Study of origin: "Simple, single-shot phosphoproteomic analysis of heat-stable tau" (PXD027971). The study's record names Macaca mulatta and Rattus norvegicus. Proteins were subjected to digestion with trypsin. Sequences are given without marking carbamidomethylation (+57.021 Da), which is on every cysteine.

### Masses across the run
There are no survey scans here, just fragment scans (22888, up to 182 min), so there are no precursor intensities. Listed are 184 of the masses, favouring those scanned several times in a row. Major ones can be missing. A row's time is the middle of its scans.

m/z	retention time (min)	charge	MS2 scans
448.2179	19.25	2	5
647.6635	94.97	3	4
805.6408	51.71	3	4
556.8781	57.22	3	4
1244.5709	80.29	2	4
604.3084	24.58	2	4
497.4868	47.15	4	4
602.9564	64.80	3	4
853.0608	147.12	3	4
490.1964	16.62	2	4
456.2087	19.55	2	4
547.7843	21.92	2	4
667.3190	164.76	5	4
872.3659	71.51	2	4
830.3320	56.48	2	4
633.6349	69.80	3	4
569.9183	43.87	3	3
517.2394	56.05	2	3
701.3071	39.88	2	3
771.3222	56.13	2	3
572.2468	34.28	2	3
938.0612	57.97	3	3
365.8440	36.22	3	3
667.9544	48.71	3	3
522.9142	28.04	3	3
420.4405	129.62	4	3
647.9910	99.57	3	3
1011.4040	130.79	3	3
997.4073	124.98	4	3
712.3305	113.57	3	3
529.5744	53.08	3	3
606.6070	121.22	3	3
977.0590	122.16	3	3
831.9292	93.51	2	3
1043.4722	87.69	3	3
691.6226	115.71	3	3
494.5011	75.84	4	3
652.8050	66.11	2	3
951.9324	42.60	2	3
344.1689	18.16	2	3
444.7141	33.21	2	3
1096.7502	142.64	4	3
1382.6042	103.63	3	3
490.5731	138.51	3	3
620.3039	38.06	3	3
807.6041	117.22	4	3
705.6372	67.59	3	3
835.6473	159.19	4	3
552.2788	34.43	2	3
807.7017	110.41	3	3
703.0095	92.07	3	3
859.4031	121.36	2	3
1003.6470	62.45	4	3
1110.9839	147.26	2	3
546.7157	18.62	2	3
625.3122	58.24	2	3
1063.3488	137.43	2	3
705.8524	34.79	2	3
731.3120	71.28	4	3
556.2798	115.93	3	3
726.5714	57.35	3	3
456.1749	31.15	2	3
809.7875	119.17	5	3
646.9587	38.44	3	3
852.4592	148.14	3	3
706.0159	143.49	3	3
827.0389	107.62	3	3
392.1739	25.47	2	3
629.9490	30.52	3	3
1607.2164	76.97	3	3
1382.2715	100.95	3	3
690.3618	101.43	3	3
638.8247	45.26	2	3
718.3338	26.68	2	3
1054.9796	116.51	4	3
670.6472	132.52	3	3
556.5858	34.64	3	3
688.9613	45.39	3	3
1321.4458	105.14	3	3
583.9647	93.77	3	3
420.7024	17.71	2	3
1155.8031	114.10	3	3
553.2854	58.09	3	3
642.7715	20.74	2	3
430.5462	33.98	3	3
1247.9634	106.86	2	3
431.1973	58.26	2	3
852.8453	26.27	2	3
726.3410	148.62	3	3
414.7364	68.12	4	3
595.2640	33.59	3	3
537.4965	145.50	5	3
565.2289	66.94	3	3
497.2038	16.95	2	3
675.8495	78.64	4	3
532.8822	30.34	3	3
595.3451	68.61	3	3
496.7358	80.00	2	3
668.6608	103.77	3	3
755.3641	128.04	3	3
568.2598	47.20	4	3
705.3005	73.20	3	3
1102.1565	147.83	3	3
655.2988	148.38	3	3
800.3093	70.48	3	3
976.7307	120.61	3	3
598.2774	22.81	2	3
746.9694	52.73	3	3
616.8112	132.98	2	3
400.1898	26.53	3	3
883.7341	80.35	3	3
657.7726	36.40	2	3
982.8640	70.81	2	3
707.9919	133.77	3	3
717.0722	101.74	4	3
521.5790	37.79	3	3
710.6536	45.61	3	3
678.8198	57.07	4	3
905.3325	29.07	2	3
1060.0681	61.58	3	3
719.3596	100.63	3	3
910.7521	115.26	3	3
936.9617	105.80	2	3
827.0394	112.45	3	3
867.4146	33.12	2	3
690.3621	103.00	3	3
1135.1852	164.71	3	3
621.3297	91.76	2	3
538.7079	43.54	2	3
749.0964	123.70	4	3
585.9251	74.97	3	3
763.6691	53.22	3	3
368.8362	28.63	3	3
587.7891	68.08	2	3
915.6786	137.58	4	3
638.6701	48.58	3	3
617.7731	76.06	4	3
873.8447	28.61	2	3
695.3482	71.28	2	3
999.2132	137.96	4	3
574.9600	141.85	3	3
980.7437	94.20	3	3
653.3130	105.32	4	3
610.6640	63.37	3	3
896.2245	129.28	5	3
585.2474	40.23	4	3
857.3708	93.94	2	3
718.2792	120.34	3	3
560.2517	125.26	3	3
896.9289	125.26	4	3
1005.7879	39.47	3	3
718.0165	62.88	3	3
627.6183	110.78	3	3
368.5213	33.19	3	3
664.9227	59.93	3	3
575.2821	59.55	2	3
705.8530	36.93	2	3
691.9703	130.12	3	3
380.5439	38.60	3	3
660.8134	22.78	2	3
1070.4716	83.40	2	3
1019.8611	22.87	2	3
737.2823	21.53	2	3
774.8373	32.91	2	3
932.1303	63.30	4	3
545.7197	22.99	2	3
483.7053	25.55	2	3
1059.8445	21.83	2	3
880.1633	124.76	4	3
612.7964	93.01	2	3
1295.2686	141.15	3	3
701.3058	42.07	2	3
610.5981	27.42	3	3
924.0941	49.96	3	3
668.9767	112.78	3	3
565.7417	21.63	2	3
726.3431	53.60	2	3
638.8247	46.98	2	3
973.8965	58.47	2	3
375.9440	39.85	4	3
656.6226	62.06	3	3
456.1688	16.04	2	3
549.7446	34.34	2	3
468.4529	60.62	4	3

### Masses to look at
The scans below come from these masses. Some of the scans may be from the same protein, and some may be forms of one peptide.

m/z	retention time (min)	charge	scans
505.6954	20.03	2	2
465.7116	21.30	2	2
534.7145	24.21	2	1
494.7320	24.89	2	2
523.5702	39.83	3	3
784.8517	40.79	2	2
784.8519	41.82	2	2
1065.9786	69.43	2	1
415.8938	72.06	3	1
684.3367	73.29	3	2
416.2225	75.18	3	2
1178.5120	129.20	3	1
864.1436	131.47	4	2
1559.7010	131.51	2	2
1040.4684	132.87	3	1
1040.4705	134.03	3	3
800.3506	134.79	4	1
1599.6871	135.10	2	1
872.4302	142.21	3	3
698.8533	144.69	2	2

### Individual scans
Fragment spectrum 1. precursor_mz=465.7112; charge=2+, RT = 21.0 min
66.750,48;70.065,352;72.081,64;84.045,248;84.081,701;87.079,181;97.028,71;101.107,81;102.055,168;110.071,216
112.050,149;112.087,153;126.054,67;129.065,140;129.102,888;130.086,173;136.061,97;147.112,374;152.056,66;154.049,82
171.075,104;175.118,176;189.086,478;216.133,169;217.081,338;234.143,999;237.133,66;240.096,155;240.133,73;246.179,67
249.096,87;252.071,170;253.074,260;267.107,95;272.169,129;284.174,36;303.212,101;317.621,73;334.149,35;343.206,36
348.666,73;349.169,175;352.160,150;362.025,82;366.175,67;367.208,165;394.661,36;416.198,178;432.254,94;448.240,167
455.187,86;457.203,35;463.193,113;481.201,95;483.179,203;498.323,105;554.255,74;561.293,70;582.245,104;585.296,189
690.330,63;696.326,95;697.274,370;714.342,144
Identified fragments:
147.112 y1+
234.143 y2+
349.169 y3+
448.240 y4+
585.296 y5+
714.342 y6+
217.081 b2+
483.179 b4+
582.245 b5+
697.274 b6+
129.102 y1-H2O+
130.086 y1-NH3+
216.133 y2-H2O+
696.326 y6-H2O+
348.666 y6-H2O++
189.086 a2+
455.187 a4+
554.255 a5+
237.133 int HV
249.096 int EH-H2O
267.107 int EH
352.160 int HVD
366.175 int EHV
481.201 int EHVD
72.081 imm(V)
84.045 imm(E-H2O)
84.081 imm(K-NH3)
101.107 imm(K)
102.055 imm(E)
110.071 imm(H)
Putative peptide: SEEHVDSK, almost certain, 99%
From: Microtubule-associated protein 2 (Map2, P15146, Rattus norvegicus)

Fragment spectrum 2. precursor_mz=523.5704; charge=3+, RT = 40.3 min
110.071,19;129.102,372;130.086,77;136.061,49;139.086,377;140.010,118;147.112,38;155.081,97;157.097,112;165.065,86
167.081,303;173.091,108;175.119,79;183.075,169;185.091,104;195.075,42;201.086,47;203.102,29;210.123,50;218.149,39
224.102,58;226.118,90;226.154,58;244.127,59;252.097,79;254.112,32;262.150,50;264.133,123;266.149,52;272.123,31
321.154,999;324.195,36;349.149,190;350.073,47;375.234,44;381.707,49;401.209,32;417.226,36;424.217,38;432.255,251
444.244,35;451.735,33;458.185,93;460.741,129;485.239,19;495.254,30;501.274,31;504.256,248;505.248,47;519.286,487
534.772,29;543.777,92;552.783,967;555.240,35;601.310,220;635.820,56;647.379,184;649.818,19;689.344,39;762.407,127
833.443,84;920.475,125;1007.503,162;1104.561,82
Identified fragments:
175.119 y1+
262.150 y2+
375.234 y3+
432.255 y4+
519.286 y5+
647.379 y6+
324.195 y6++
762.407 y7+
381.707 y7++
833.443 y8+
417.226 y8++
920.475 y9+
460.741 y9++
1007.503 y10+
504.256 y10++
1104.561 y11+
552.783 y11++
601.310 y12++
401.209 y12+++
201.086 b2+
501.274 y5-H2O+
451.735 y9-H2O++
495.254 y10-H2O++
543.777 y11-H2O++
635.820 y13-H3PO4++
183.075 b2-H2O+
350.073 b3-H2O+
173.091 a2+
157.097 int PS-CO
167.081 int PS-H2O
185.091 int PS
244.127 int DK
254.112 int PSS-H2O
272.123 int PSS
458.185 int PSSAD
555.240 int PPSSAD
Putative peptide: EAS(ph)PPSSADKSGLSR, almost certain, 99%
From: Microtubule-associated protein 2 (Map2, P15146, Rattus norvegicus)

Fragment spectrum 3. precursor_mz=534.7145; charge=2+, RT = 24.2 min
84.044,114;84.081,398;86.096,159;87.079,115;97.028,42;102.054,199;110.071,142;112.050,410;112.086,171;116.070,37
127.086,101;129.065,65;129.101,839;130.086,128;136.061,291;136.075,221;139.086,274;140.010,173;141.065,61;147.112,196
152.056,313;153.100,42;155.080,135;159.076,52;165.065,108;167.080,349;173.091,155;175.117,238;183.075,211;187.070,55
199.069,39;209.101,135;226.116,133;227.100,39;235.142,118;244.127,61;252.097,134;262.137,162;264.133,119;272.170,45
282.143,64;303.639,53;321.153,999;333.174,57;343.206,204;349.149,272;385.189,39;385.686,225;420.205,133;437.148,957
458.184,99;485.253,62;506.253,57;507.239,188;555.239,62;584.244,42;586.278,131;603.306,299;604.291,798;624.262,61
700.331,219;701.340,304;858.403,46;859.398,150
Compared with scan 2, this peptide measures about 500.27 Da lighter. Moved by the same mass: that scan's y7+ to 262.137 (y2+ here), y8+ to 333.174 (y3+ here), y9+ to 420.205 (y4+ here), y10+ to 507.239 (y5+ here), y11+ to 604.291 (y6+ here).
Identified fragments:
147.112 y1+
262.137 y2+
333.174 y3+
420.205 y4+
507.239 y5+
604.291 y6+
701.340 y7+
129.101 y1-H2O+
130.086 y1-NH3+
244.127 y2-H2O+
586.278 y6-H2O+
385.686 y8-H3PO4++
183.075 b2-H2O+
102.054 a1+
173.091 a2+
264.133 int PPS-H2O
282.143 int PPS
458.184 int PSSAD
555.239 int PPSSAD
84.044 imm(E-H2O)
84.081 imm(K-NH3)
Putative peptide: EAS(ph)PPSSADK, almost certain, 99%
From: Microtubule-associated protein 2 (Map2, P15146, Rattus norvegicus)

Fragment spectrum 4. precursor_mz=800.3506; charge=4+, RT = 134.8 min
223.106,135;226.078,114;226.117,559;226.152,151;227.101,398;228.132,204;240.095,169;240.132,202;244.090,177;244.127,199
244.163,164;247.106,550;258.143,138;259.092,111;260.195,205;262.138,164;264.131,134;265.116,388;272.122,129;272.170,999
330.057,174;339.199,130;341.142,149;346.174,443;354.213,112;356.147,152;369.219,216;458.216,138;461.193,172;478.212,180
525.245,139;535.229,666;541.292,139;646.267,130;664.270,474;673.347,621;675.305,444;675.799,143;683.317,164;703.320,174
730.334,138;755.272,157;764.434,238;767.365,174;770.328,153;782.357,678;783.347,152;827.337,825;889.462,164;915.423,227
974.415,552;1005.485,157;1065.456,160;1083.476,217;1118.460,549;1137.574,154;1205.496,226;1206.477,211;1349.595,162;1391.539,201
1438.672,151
Identified fragments:
262.138 y2+
478.212 y4+
535.229 y5+
664.270 y6+
827.337 y7+
974.415 y8+
1118.460 y10+
1205.496 y11+
1391.539 y13+
265.116 b2+
244.127 y2-H2O+
461.193 y4-NH3+
646.267 y6-H2O+
247.106 b2-H2O+
346.174 b3-H2O+
240.132 int LSG-H2O
258.143 int LSG
Putative peptide: YTVPLPS(ph)PVQDSENLSGESGSFYEGTDDK, more likely than not, 70%; else YTVPLPSPVQDSENLS(ph)GESGSFYEGTDDK, less likely, 10%; else YTVPLPSPVQDS(ph)ENLSGESGSFYEGTDDK, less likely, 10%
The peaks do not settle the modification site.
From: Microtubule-associated protein 2 (Map2, P15146, Rattus norvegicus)

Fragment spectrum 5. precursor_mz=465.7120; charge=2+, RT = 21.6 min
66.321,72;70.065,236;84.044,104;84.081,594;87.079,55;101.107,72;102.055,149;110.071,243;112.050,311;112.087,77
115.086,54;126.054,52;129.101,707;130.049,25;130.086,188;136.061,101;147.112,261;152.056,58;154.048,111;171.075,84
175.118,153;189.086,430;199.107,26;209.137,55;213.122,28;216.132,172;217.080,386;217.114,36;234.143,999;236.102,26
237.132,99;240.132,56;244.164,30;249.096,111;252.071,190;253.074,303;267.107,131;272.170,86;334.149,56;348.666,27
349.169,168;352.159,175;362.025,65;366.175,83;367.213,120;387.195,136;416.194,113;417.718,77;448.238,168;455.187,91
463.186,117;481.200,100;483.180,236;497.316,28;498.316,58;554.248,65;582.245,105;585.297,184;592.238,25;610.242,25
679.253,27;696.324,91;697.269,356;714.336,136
Same precursor as scan 1. The peaks in common include that scan's b5+, b6+, y1+, y2+, y3+, y4+, y5+ and y6+.
Identified fragments:
147.112 y1+
234.143 y2+
349.169 y3+
448.238 y4+
585.297 y5+
714.336 y6+
217.080 b2+
483.180 b4+
582.245 b5+
697.269 b6+
129.101 y1-H2O+
130.086 y1-NH3+
216.132 y2-H2O+
217.114 y2-NH3+
696.324 y6-H2O+
348.666 y6-H2O++
189.086 a2+
455.187 a4+
209.137 int HV-CO
237.132 int HV
249.096 int EH-H2O
267.107 int EH
352.159 int HVD
366.175 int EHV
481.200 int EHVD
84.044 imm(E-H2O)
84.081 imm(K-NH3)
101.107 imm(K)
102.055 imm(E)
110.071 imm(H)
Putative peptide: SEEHVDSK, almost certain, 99%
From: Microtubule-associated protein 2 (Map2, P15146, Rattus norvegicus)

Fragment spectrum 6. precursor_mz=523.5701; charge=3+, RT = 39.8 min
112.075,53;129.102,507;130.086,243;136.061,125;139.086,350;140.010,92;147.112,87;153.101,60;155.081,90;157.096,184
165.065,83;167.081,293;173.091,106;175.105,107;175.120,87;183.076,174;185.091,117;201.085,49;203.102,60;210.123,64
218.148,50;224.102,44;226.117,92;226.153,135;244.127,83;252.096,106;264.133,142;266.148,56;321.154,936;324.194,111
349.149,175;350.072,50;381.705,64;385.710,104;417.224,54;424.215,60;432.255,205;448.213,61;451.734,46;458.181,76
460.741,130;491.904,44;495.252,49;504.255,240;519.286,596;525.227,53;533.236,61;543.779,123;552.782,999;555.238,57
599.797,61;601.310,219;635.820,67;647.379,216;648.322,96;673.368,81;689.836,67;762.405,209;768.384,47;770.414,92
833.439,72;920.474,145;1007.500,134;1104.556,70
The same precursor as scan 2. Recurring here: scan 2's y8++, y9+, y9++, y10+, y10++, y11+, y11++ and y12++.
Identified fragments:
175.120 y1+
432.255 y4+
519.286 y5+
647.379 y6+
324.194 y6++
762.405 y7+
381.705 y7++
833.439 y8+
417.224 y8++
920.474 y9+
460.741 y9++
1007.500 y10+
504.255 y10++
1104.556 y11+
552.782 y11++
601.310 y12++
201.085 b2+
451.734 y9-H2O++
495.252 y10-H2O++
543.779 y11-H2O++
635.820 y13-H3PO4++
183.076 b2-H2O+
350.072 b3-H2O+
173.091 a2+
157.096 int PS-CO
167.081 int PS-H2O
185.091 int PS
244.127 int DK
458.181 int PSSAD
555.238 int PPSSAD
Putative peptide: EAS(ph)PPSSADKSGLSR, almost certain, 99%
From: Microtubule-associated protein 2 (Map2, P15146, Rattus norvegicus)

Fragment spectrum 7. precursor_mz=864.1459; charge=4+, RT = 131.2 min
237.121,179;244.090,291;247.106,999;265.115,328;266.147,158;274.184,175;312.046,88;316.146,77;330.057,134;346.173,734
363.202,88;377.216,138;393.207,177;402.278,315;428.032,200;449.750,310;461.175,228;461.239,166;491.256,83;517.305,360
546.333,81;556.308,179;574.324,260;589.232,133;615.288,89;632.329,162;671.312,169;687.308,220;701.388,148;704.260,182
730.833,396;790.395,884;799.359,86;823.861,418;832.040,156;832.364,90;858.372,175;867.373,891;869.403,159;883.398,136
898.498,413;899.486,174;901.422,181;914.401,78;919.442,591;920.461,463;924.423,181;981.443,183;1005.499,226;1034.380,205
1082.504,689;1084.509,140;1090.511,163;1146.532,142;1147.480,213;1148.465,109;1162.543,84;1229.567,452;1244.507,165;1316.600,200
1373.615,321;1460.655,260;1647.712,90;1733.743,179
Identified fragments:
274.184 y2+
402.278 y3+
517.305 y4+
632.329 y5+
790.395 y7+
919.442 y8+
1082.504 y9+
1229.567 y10+
615.288 y10++
1316.600 y11+
1373.615 y12+
687.308 y12++
1460.655 y13+
730.833 y13++
823.861 y15++
1733.743 y16+
867.373 y16++
265.115 b2+
461.239 b4+
574.324 b5+
1162.543 b10+
901.422 y8-H2O+
858.372 y16-H2O++
247.106 b2-H2O+
346.173 b3-H2O+
556.308 b5-H2O+
237.121 a2+
244.090 int QD
461.175 int PS(ph)PV
589.232 int PS(ph)PVQ
671.312 int PLPS(ph)PV
704.260 int PS(ph)PVQD
Putative peptide: YTVPLPS(ph)PVQDSENLSGESGSFYEGTDDKVR, more likely than not, 75%; else YTVPLPSPVQDS(ph)ENLSGESGSFYEGTDDKVR, less likely, 10%
The peaks do not settle the modification site.
From: Microtubule-associated protein 2 (Map2, P15146, Rattus norvegicus)

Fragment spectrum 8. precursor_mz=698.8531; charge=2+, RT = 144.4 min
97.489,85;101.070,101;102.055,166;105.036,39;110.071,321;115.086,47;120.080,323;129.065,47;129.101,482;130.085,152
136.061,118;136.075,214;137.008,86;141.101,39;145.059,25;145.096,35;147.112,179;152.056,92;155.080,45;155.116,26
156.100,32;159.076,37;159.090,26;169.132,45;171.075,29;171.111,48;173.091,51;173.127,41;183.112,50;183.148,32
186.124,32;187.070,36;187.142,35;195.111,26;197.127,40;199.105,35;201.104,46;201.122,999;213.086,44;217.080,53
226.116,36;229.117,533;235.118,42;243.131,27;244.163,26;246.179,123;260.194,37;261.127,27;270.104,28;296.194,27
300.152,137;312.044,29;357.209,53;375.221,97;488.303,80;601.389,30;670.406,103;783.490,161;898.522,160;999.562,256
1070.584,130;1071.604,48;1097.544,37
Identified fragments:
147.112 y1+
246.179 y2+
375.221 y3+
488.303 y4+
601.389 y5+
1097.544 y9+
229.117 b2+
300.152 b3+
129.101 y1-H2O+
130.085 y1-NH3+
357.209 y3-H2O+
670.406 y6-H3PO4+
783.490 y7-H3PO4+
898.522 y8-H3PO4+
999.562 y9-H3PO4+
1070.584 y10-H3PO4+
201.122 a2+
145.096 int AT-CO
155.080 int AT-H2O
173.091 int AT
217.080 int TD
243.131 int IE
102.055 imm(E)
Putative peptide: DLATDLS(ph)LIEVK, almost certain, 99%
From: Microtubule-associated protein 2 (Map2, P15146, Rattus norvegicus)

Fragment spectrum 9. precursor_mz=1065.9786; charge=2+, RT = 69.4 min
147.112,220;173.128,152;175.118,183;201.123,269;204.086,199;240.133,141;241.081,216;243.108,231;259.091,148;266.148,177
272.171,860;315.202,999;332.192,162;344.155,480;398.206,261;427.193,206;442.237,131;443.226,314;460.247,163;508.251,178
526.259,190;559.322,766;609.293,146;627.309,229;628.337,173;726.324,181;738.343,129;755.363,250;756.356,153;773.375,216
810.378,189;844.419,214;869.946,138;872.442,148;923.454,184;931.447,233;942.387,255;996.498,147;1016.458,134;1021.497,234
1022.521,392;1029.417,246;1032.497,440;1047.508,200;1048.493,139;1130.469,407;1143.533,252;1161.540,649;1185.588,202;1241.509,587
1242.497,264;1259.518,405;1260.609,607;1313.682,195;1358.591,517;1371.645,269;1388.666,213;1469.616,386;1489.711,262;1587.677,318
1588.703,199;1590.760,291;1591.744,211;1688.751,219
Identified fragments:
147.112 y1+
315.202 y3+
559.322 y5+
726.324 y6+
942.387 y8+
1029.417 y9+
1130.469 y10+
1259.518 y11+
1358.591 y12+
1587.677 y14+
1688.751 y15+
1016.458 y19++
201.123 b2+
443.226 b5+
773.375 b8+
872.442 b9+
628.337 y6-H3PO4+
844.419 y8-H3PO4+
931.447 y9-H3PO4+
1032.497 y10-H3PO4+
1161.540 y11-H3PO4+
1241.509 y11-H2O+
1242.497 y11-NH3+
1260.609 y12-H3PO4+
1388.666 y13-H3PO4+
1469.616 y13-NH3+
1489.711 y14-H3PO4+
1590.760 y15-H3PO4+
240.133 b3-H2O+
526.259 b6-H2O+
627.309 b7-H2O+
755.363 b8-H2O+
756.356 b8-NH3+
173.128 a2+
243.108 int GGQ
344.155 int TGGQ
Putative peptide: VTGGQTTQVETSSES(ph)PFPAK, almost certain, 99%
From: Microtubule-associated protein 2 (Map2, P15146, Rattus norvegicus)

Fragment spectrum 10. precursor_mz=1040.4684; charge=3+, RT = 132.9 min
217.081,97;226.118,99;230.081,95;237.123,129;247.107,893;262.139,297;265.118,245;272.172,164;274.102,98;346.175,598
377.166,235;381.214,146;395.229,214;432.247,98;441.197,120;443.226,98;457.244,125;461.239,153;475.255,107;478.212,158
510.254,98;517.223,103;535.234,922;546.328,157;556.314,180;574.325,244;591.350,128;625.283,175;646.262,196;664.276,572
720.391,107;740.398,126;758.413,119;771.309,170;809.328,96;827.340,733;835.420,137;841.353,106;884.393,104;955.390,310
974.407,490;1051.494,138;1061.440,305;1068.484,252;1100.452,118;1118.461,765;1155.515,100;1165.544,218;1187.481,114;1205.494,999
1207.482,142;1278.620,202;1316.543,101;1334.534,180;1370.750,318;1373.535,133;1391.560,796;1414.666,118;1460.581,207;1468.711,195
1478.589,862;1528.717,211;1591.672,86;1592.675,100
Identified fragments:
262.139 y2+
377.166 y3+
478.212 y4+
535.234 y5+
664.276 y6+
827.340 y7+
974.407 y8+
1061.440 y9+
1118.461 y10+
1205.494 y11+
1334.534 y12+
1391.560 y13+
1478.589 y14+
1591.672 y15+
265.118 b2+
461.239 b4+
574.325 b5+
758.413 b7+
1414.666 b13+
1528.717 b14+
517.223 y5-H2O+
646.262 y6-H2O+
809.328 y7-H2O+
1100.452 y10-H2O+
1187.481 y11-H2O+
1373.535 y13-H2O+
1460.581 y14-H2O+
247.107 b2-H2O+
346.175 b3-H2O+
443.226 b4-H2O+
556.314 b5-H2O+
740.398 b7-H2O+
237.123 a2+
546.328 a5+
217.081 int SE
274.102 int SGE
381.214 int PSPV
395.229 int PLPS
441.197 int PVQ(deam)D
510.254 int PSPVQ(deam)
591.350 int PLPSPV
625.283 int PSPVQ(deam)D
1592.675 y15+ isotope
Putative peptide: YTVPLPSPVQ(deam)DSENLSGESGSFYEGTDDK, about even, 55%; else YTVPLPSPVQDSENLSGESGSFYEGTDDK isolated at M+1, less likely, 30%; else YTVPLPSPVQDSEN(deam)LSGESGSFYEGTDDK, less likely, 10%
From: Microtubule-associated protein 2 (Map2, P15146, Rattus norvegicus)

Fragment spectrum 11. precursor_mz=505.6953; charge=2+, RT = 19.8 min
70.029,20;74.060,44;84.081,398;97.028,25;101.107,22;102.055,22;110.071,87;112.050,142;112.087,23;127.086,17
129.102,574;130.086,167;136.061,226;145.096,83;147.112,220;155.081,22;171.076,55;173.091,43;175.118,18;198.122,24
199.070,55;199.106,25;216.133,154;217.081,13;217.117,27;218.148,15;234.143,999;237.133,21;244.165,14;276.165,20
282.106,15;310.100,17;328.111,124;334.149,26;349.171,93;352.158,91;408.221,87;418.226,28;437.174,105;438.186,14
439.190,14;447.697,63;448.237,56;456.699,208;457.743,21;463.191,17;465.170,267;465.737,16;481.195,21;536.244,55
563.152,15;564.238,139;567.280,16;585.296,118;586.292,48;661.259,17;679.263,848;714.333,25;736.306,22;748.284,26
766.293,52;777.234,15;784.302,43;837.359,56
Compared with scan 5, this peptide measures about 79.97 Da heavier. The peaks in common include scan 5's y1+, y2+, y3+, y4+, y5+ and y6+. Shifted by that mass: scan 5's b4+ to 563.152, b6+ to 777.234.
Identified fragments:
147.112 y1+
234.143 y2+
349.171 y3+
448.237 y4+
585.296 y5+
714.333 y6+
563.152 b4+
777.234 b6+
129.102 y1-H2O+
130.086 y1-NH3+
216.133 y2-H2O+
217.117 y2-NH3+
567.280 y5-H2O+
199.070 b2-H3PO4+
328.111 b3-H3PO4+
465.170 b4-H3PO4+
564.238 b5-H3PO4+
679.263 b6-H3PO4+
766.293 b7-H3PO4+
456.699 precursor-H3PO4++
237.133 int HV
352.158 int HVD
439.190 int HVDS
84.081 imm(K-NH3)
101.107 imm(K)
102.055 imm(E)
110.071 imm(H)
Putative peptide: S(ph)EEHVDSK, almost certain, 99%
From: Microtubule-associated protein 2 (Map2, P15146, Rattus norvegicus)

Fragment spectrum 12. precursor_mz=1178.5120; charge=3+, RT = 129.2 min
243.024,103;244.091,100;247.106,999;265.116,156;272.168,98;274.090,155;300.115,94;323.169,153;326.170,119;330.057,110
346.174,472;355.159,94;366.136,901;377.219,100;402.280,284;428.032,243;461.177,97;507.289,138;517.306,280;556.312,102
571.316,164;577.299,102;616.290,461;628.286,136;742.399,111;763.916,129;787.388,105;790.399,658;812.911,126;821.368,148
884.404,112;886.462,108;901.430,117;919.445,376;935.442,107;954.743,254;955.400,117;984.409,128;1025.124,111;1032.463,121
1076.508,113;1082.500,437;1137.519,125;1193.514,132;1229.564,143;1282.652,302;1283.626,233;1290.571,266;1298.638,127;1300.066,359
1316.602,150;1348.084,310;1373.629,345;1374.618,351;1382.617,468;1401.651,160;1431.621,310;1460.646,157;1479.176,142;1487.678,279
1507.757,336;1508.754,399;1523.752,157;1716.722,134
Identified fragments:
402.280 y3+
517.306 y4+
790.399 y7+
919.445 y8+
1082.500 y9+
1229.564 y10+
1316.602 y11+
1373.629 y12+
1460.646 y13+
1300.066 y23++
265.116 b2+
935.442 b8+
901.430 y8-H2O+
955.400 y17-NH3++
1431.621 y26-H3PO4++
247.106 b2-H2O+
346.174 b3-H2O+
556.312 b5-H2O+
461.177 int PS(ph)PV
Putative peptide: YTVPLPS(ph)PVQDSENLS(ph)GESGSFYEGTDDKVR, about even, 40%; else YTVPLPS(ph)PVQDS(ph)ENLSGESGSFYEGTDDKVR, less likely, 35%; else YTVPLPSPVQDS(ph)ENLS(ph)GESGSFYEGTDDKVR, less likely, 10%
The peaks do not settle the modification site.
From: Microtubule-associated protein 2 (Map2, P15146, Rattus norvegicus)

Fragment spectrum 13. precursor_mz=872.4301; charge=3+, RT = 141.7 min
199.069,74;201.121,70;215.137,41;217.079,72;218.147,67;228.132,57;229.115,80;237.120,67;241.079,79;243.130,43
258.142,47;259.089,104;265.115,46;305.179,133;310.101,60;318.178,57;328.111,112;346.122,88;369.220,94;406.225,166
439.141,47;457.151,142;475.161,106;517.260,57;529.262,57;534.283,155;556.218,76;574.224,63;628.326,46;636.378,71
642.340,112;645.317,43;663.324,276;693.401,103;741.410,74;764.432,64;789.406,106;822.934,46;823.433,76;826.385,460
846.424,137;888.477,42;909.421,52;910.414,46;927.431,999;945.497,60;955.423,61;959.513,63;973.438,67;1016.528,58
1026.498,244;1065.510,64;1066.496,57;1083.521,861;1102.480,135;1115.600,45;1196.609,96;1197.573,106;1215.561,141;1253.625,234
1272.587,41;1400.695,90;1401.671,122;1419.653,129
Identified fragments:
218.147 y2+
305.179 y3+
406.225 y4+
534.283 y5+
663.324 y6+
826.385 y7+
927.431 y8+
1026.498 y9+
1083.521 y10+
1196.609 y11+
1253.625 y12+
1400.695 y13+
217.079 b2+
346.122 b3+
475.161 b4+
574.224 b5+
973.438 b9+
1102.480 b10+
1215.561 b11+
1419.653 b13+
201.121 y2-NH3+
517.260 y5-NH3+
645.317 y6-H2O+
909.421 y8-H2O+
910.414 y8-NH3+
1065.510 y10-H2O+
1066.496 y10-NH3+
199.069 b2-H2O+
328.111 b3-H2O+
457.151 b4-H2O+
556.218 b5-H2O+
955.423 b9-H2O+
215.137 int EL-CO
228.132 int GLG
229.115 int EV
237.120 int TY-CO
241.079 int EE-H2O
243.130 int EL
258.142 int GVT
259.089 int EE
265.115 int TY
318.178 int LFG
Putative peptide: ESEEVGDKVELFGLGVTYEQTSAK, almost certain, 99%
From: Microtubule-associated protein 2 (Map2, P15146, Rattus norvegicus)

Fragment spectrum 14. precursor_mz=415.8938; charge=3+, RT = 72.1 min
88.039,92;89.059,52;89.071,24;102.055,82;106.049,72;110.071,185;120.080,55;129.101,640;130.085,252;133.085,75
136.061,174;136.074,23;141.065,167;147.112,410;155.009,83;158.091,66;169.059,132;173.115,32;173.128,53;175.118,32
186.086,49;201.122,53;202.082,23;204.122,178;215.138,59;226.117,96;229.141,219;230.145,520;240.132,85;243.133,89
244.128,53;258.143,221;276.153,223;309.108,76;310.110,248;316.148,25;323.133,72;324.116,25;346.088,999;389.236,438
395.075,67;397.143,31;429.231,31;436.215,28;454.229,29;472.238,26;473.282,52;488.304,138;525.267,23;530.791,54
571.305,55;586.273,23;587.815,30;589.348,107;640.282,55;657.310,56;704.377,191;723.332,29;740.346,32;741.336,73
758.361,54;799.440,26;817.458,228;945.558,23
Identified fragments:
147.112 y1+
276.153 y2+
389.236 y3+
488.304 y4+
589.348 y5+
704.377 y6+
817.458 y7+
945.558 y8+
473.282 y8++
530.791 y9++
587.815 y10++
186.086 b2+
657.310 b6+
758.361 b7+
129.101 y1-H2O+
130.085 y1-NH3+
258.143 y2-H2O+
169.059 b2-NH3+
525.267 b5-NH3+
740.346 b7-H2O+
741.336 b7-NH3+
158.091 a2+
316.148 int DTV
429.231 int LDTV
472.238 int DKLD
88.039 imm(D)
102.055 imm(E)
Putative peptide: ANDKLDTVLEK, almost certain, 99%
From: Microtubule-associated protein 2 (Map2, P15146, Rattus norvegicus)

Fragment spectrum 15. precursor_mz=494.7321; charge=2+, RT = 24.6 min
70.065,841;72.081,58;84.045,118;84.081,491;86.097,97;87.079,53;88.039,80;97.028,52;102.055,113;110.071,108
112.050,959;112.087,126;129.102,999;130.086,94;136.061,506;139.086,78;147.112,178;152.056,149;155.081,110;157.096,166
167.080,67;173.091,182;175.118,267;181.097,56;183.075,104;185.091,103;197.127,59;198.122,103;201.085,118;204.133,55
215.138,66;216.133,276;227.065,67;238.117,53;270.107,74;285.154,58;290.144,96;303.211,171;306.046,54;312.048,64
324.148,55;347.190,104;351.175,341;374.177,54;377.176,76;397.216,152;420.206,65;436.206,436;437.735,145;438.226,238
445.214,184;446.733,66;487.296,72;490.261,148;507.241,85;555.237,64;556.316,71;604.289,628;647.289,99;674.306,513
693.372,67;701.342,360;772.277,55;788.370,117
Compared with scan 3, this peptide measures about 79.96 Da lighter. Recurring here: that scan's y1+, y4+, y5+, y6+ and y7+.
Identified fragments:
147.112 y1+
420.206 y4+
507.241 y5+
604.289 y6+
701.342 y7+
351.175 y7++
788.370 y8+
201.085 b2+
129.102 y1-H2O+
130.086 y1-NH3+
183.075 b2-H2O+
270.107 b3-H2O+
102.055 a1+
173.091 a2+
555.237 int PPSSAD
70.065 imm(P)
84.045 imm(E-H2O)
84.081 imm(K-NH3)
88.039 imm(D)
Putative peptide: EASPPSSADK, almost certain, 99%
From: Microtubule-associated protein 2 (Map2, P15146, Rattus norvegicus)

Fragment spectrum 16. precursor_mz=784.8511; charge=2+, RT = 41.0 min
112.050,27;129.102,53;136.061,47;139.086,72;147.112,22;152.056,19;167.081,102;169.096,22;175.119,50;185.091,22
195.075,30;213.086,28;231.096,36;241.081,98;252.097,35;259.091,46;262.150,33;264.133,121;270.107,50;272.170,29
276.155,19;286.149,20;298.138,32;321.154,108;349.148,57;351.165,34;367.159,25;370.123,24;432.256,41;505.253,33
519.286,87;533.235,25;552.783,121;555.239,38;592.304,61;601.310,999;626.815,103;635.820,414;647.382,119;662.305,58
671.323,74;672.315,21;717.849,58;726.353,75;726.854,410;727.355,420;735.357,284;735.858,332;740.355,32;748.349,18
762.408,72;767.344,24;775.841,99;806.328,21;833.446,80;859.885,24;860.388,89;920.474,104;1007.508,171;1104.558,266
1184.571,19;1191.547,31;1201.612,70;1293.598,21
The same neutral mass as scan 6, in a different charge state. The peaks in common include scan 6's y6+, y7+, y8+, y9+, y10+, y11+, y11++ and y12++.
Identified fragments:
175.119 y1+
262.150 y2+
432.256 y4+
519.286 y5+
647.382 y6+
762.408 y7+
833.446 y8+
920.474 y9+
1007.508 y10+
1104.558 y11+
552.783 y11++
1201.612 y12+
601.310 y12++
592.304 y12-H2O++
635.820 y13-H3PO4++
270.107 b3-H3PO4+
367.159 b4-H3PO4+
735.858 precursor-H3PO4++
775.841 precursor-H2O++
167.081 int PS-H2O
185.091 int PS
555.239 int PPSSAD
Putative peptide: EAS(ph)PPSSADKSGLSR, almost certain, 99%
From: Microtubule-associated protein 2 (Map2, P15146, Rattus norvegicus)

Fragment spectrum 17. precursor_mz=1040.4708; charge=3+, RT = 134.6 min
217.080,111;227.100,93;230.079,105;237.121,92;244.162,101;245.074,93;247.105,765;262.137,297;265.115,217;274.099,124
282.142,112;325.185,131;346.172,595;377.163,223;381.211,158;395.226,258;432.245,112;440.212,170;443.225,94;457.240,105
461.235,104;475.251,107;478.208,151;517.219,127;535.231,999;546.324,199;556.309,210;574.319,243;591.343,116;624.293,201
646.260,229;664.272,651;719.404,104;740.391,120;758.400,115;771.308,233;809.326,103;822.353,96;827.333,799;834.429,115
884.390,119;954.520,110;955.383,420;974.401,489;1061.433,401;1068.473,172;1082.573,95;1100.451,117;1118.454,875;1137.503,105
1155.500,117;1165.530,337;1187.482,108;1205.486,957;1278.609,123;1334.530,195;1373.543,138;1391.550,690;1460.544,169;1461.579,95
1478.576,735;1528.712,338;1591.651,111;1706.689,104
Identified fragments:
262.137 y2+
377.163 y3+
478.208 y4+
535.231 y5+
664.272 y6+
827.333 y7+
974.401 y8+
1061.433 y9+
1118.454 y10+
1205.486 y11+
1334.530 y12+
1391.550 y13+
1478.576 y14+
1591.651 y15+
1706.689 y16+
265.115 b2+
461.235 b4+
574.319 b5+
758.400 b7+
954.520 b9+
1082.573 b10+
1528.712 b14+
517.219 y5-H2O+
646.260 y6-H2O+
809.326 y7-H2O+
1100.451 y10-H2O+
1187.482 y11-H2O+
1373.543 y13-H2O+
247.105 b2-H2O+
346.172 b3-H2O+
443.225 b4-H2O+
556.309 b5-H2O+
740.391 b7-H2O+
237.121 a2+
546.324 a5+
217.080 int SE
245.074 int EN(deam)
274.099 int SGE
282.142 int PSP
325.185 int PVQ
381.211 int PSPV
395.226 int PLPS
440.212 int PVQD
591.343 int PLPSPV
624.293 int PSPVQD
Putative peptide: YTVPLPSPVQDSEN(deam)LSGESGSFYEGTDDK, about even, 45%; else YTVPLPSPVQDSENLSGESGSFYEGTDDK isolated at M+1, about even, 45%; else YTVPLPSPVQ(deam)DSENLSGESGSFYEGTDDK, less likely, 5%
From: Microtubule-associated protein 2 (Map2, P15146, Rattus norvegicus)

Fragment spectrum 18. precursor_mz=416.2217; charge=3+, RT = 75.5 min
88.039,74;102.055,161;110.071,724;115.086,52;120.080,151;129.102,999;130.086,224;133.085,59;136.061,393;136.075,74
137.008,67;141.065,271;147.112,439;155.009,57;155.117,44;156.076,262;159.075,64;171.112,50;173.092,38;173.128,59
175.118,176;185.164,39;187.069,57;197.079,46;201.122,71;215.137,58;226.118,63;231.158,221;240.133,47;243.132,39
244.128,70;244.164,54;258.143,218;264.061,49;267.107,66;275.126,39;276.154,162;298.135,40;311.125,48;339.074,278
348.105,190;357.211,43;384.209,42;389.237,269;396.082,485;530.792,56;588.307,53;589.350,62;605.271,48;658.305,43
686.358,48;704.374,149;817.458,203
Compared with scan 14, the neutral mass is about 0.98 Da heavier. The peaks in common include that scan's y1+, y2+, y3+, y5+, y6+, y7+ and y9++. Moved by the same mass, divided by the ion's charge: that scan's b2+ to 187.069, b6+ to 658.305, y10++ to 588.307.
Identified fragments:
147.112 y1+
276.154 y2+
389.237 y3+
589.350 y5+
704.374 y6+
817.458 y7+
530.792 y9++
588.307 y10++
187.069 b2+
658.305 b6+
129.102 y1-H2O+
130.086 y1-NH3+
258.143 y2-H2O+
686.358 y6-H2O+
159.075 a2+
357.211 int DKL
88.039 imm(D)
102.055 imm(E)
Putative peptide: AN(deam)DKLDTVLEK, almost certain, 99%
From: Microtubule-associated protein 2 (Map2, P15146, Rattus norvegicus)

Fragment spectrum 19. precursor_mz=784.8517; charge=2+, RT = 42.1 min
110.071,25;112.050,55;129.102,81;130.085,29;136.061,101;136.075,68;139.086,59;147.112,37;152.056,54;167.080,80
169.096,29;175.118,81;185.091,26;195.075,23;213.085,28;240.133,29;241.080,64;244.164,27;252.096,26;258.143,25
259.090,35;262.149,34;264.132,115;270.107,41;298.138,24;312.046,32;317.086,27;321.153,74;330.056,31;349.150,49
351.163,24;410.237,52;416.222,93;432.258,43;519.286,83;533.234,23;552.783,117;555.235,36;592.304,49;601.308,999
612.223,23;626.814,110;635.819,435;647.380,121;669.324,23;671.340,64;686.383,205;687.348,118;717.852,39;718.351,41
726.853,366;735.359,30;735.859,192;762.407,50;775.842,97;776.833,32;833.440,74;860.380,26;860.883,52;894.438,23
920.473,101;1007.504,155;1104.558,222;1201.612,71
The same neutral mass as scan 6, at another charge, but 2 min later. The peaks in common include that scan's y6+, y7+, y8+, y9+, y10+, y11+, y11++ and y12++.
Identified fragments:
175.118 y1+
262.149 y2+
432.258 y4+
519.286 y5+
647.380 y6+
762.407 y7+
833.440 y8+
920.473 y9+
1007.504 y10+
1104.558 y11+
552.783 y11++
1201.612 y12+
601.308 y12++
592.304 y12-H2O++
635.819 y13-H3PO4++
671.340 y14-H3PO4++
270.107 b3-H3PO4+
735.859 precursor-H3PO4++
775.842 precursor-H2O++
167.080 int PS-H2O
185.091 int PS
240.133 int SGL-H2O
258.143 int SGL
555.235 int PPSSAD
Putative peptide: EAS(ph)PPSSADKSGLSR, almost certain, 99%
From: Microtubule-associated protein 2 (Map2, P15146, Rattus norvegicus)

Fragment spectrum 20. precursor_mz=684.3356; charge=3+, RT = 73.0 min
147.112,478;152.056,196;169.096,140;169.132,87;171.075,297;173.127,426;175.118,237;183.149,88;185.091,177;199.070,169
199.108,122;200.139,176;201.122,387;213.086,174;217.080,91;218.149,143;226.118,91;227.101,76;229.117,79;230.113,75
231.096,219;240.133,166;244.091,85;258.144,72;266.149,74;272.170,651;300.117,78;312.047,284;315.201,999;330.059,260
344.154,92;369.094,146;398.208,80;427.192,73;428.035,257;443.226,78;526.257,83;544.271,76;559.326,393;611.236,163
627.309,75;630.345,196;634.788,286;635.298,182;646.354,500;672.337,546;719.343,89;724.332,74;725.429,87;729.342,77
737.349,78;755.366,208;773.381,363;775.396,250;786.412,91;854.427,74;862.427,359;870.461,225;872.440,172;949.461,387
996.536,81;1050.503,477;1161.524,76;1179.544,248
Compared with scan 9, the neutral mass is about 79.96 Da lighter. The peaks in common include scan 9's b2+, b5+, b8+, b9+, y1+, y3+ and y5+. Moved by the same mass: that scan's y6+ to 646.354, y8+ to 862.427, y9+ to 949.461, y10+ to 1050.503, y11+ to 1179.544.
Identified fragments:
147.112 y1+
218.149 y2+
315.201 y3+
559.326 y5+
646.354 y6+
775.396 y7+
862.427 y8+
949.461 y9+
1050.503 y10+
1179.544 y11+
201.122 b2+
258.144 b3+
443.226 b5+
544.271 b6+
773.381 b8+
872.440 b9+
200.139 y2-H2O+
1161.524 y11-H2O+
240.133 b3-H2O+
526.257 b6-H2O+
627.309 b7-H2O+
755.366 b8-H2O+
854.427 b9-H2O+
173.127 a2+
169.096 int PA
185.091 int SP
199.070 int SE-H2O
213.086 int ET-H2O
217.080 int SE
229.117 int VE
230.113 int QT
231.096 int ET
344.154 int TGGQ
Putative peptide: VTGGQTTQVETSSESPFPAK, almost certain, 99%
From: Microtubule-associated protein 2 (Map2, P15146, Rattus norvegicus)

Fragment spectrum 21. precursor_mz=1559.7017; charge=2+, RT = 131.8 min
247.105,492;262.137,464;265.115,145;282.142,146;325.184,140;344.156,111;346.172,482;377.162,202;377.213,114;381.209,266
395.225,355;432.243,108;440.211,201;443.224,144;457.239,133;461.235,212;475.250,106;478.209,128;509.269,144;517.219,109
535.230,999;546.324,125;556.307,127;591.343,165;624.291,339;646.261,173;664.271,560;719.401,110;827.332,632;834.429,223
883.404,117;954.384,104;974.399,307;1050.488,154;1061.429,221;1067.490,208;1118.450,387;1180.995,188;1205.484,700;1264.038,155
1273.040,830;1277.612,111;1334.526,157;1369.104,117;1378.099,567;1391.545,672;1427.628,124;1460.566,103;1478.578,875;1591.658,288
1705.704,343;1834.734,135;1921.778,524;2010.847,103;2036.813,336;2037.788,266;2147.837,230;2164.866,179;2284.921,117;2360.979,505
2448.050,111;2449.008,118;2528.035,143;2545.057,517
Identified fragments:
262.137 y2+
377.162 y3+
478.209 y4+
535.230 y5+
664.271 y6+
827.332 y7+
974.399 y8+
1061.429 y9+
1118.450 y10+
1205.484 y11+
1334.526 y12+
1391.545 y13+
1478.578 y14+
1591.658 y15+
1705.704 y16+
1834.734 y17+
1921.778 y18+
2036.813 y19+
2164.866 y20+
2360.979 y22+
1180.995 y22++
2545.057 y24+
1273.040 y24++
1378.099 y26++
1427.628 y27++
265.115 b2+
461.235 b4+
517.219 y5-H2O+
646.261 y6-H2O+
1460.566 y14-H2O+
2147.837 y20-NH3+
2528.035 y24-NH3+
1264.038 y24-H2O++
1369.104 y26-H2O++
247.105 b2-H2O+
346.172 b3-H2O+
443.224 b4-H2O+
556.307 b5-H2O+
282.142 int PSP
325.184 int PVQ
381.209 int PSPV
395.225 int PLPS
440.211 int PVQD
509.269 int PSPVQ
591.343 int PLPSPV
624.291 int PSPVQD
Putative peptide: YTVPLPSPVQDSENLSGESGSFYEGTDDK, almost certain, 99%
From: Microtubule-associated protein 2 (Map2, P15146, Rattus norvegicus)

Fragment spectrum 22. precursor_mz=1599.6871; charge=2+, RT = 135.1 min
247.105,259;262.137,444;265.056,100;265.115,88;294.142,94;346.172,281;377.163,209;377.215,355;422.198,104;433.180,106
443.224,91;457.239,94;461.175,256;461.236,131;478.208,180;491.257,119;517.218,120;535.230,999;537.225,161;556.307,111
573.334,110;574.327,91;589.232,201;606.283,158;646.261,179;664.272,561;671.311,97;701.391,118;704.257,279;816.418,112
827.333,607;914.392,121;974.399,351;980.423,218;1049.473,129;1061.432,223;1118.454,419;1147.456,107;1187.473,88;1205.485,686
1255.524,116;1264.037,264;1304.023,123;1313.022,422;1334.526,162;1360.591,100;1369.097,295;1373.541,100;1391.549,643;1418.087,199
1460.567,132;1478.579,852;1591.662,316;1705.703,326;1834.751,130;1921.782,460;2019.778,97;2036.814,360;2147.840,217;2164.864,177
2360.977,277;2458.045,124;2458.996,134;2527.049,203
Relative to scan 21, this peptide measures about 79.97 Da heavier. Shared peaks include that scan's y14+, y15+, y16+, y17+, y18+, y19+, y20+ and y22+. Shifted by that mass, divided by the ion's charge: that scan's y24++ to 1313.022, y26++ to 1418.087.
Identified fragments:
262.137 y2+
377.163 y3+
478.208 y4+
535.230 y5+
664.272 y6+
827.333 y7+
974.399 y8+
1061.432 y9+
1118.454 y10+
1205.485 y11+
1334.526 y12+
1391.549 y13+
1478.579 y14+
1591.662 y15+
1705.703 y16+
1834.751 y17+
1921.782 y18+
2036.814 y19+
2164.864 y20+
2360.977 y22+
1313.022 y24++
1418.087 y26++
265.115 b2+
461.236 b4+
517.218 y5-H2O+
646.261 y6-H2O+
1187.473 y11-H2O+
1373.541 y13-H2O+
1460.567 y14-H2O+
2019.778 y19-NH3+
2147.840 y20-NH3+
2527.049 y24-H3PO4+
1264.037 y24-H3PO4++
1304.023 y24-H2O++
1369.097 y26-H3PO4++
247.105 b2-H2O+
346.172 b3-H2O+
443.224 b4-H2O+
556.307 b5-H2O+
265.056 int PS(ph)
461.175 int PS(ph)PV
589.232 int PS(ph)PVQ
671.311 int PLPS(ph)PV
704.257 int PS(ph)PVQD
Putative peptide: YTVPLPS(ph)PVQDSENLSGESGSFYEGTDDK, almost certain, 99%
From: Microtubule-associated protein 2 (Map2, P15146, Rattus norvegicus)

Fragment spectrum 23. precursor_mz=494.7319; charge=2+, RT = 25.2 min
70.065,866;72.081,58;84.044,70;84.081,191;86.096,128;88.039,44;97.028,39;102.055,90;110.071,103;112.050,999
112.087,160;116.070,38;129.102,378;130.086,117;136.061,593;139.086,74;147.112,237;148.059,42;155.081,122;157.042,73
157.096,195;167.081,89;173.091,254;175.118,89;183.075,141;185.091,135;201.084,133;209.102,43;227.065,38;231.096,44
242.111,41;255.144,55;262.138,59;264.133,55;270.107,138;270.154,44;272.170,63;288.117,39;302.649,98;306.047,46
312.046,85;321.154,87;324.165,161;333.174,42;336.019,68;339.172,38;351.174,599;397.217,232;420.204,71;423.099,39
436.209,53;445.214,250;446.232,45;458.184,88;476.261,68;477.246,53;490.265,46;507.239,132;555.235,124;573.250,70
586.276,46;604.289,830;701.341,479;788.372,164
The same precursor as scan 15. The peaks in common include scan 15's b2+, y1+, y4+, y5+, y6+, y7+, y7++ and y8+.
Identified fragments:
147.112 y1+
262.138 y2+
333.174 y3+
420.204 y4+
507.239 y5+
604.289 y6+
302.649 y6++
701.341 y7+
351.174 y7++
788.372 y8+
201.084 b2+
288.117 b3+
129.102 y1-H2O+
130.086 y1-NH3+
586.276 y6-H2O+
183.075 b2-H2O+
270.107 b3-H2O+
102.055 a1+
173.091 a2+
157.096 int SP-CO
167.081 int SP-H2O
185.091 int SP
458.184 int PSSAD
555.235 int PPSSAD
70.065 imm(P)
84.044 imm(E-H2O)
84.081 imm(K-NH3)
88.039 imm(D)
Putative peptide: EASPPSSADK, almost certain, 99%
From: Microtubule-associated protein 2 (Map2, P15146, Rattus norvegicus)

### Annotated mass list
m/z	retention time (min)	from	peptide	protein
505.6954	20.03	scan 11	S(ph)EEHVDSK	Map2
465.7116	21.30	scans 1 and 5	SEEHVDSK	Map2
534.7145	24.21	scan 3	EAS(ph)PPSSADK	Map2
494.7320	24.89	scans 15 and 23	EASPPSSADK	Map2
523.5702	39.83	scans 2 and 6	EAS(ph)PPSSADKSGLSR	Map2
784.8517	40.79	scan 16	EAS(ph)PPSSADKSGLSR	Map2
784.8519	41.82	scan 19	EAS(ph)PPSSADKSGLSR	Map2
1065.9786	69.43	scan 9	VTGGQTTQVETSSES(ph)PFPAK	Map2
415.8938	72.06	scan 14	ANDKLDTVLEK	Map2
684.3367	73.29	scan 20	VTGGQTTQVETSSESPFPAK	Map2
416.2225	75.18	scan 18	AN(deam)DKLDTVLEK	Map2
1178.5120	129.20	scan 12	YTVPLPS(ph)PVQDSENLS(ph)GESGSFYEGTDDKVR (site uncertain)	Map2
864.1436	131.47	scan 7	YTVPLPS(ph)PVQDSENLSGESGSFYEGTDDKVR (site uncertain)	Map2
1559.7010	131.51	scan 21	YTVPLPSPVQDSENLSGESGSFYEGTDDK	Map2
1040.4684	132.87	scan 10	YTVPLPSPVQ(deam)DSENLSGESGSFYEGTDDK (modification uncertain)	Map2
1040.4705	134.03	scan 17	YTVPLPSPVQDSEN(deam)LSGESGSFYEGTDDK (modification uncertain)	Map2
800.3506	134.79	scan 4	YTVPLPS(ph)PVQDSENLSGESGSFYEGTDDK (site uncertain)	Map2
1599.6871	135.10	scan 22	YTVPLPS(ph)PVQDSENLSGESGSFYEGTDDK	Map2
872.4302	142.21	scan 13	ESEEVGDKVELFGLGVTYEQTSAK	Map2
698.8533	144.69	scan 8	DLATDLS(ph)LIEVK	Map2

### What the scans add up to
- Scans 1, 2, 3, 4, 5, 6, 7, 8, 9, 10, 11, 12, 13, 14, 15, 16, 17, 18, 19, 20, 21, 22 and 23: 9 peptides of Microtubule-associated protein 2 (Map2, P15146, Rattus norvegicus). These scans cover residues 778-797, 878-908, 910-921, 937-951, 959-977 and 982-1005 of its 1861 residues.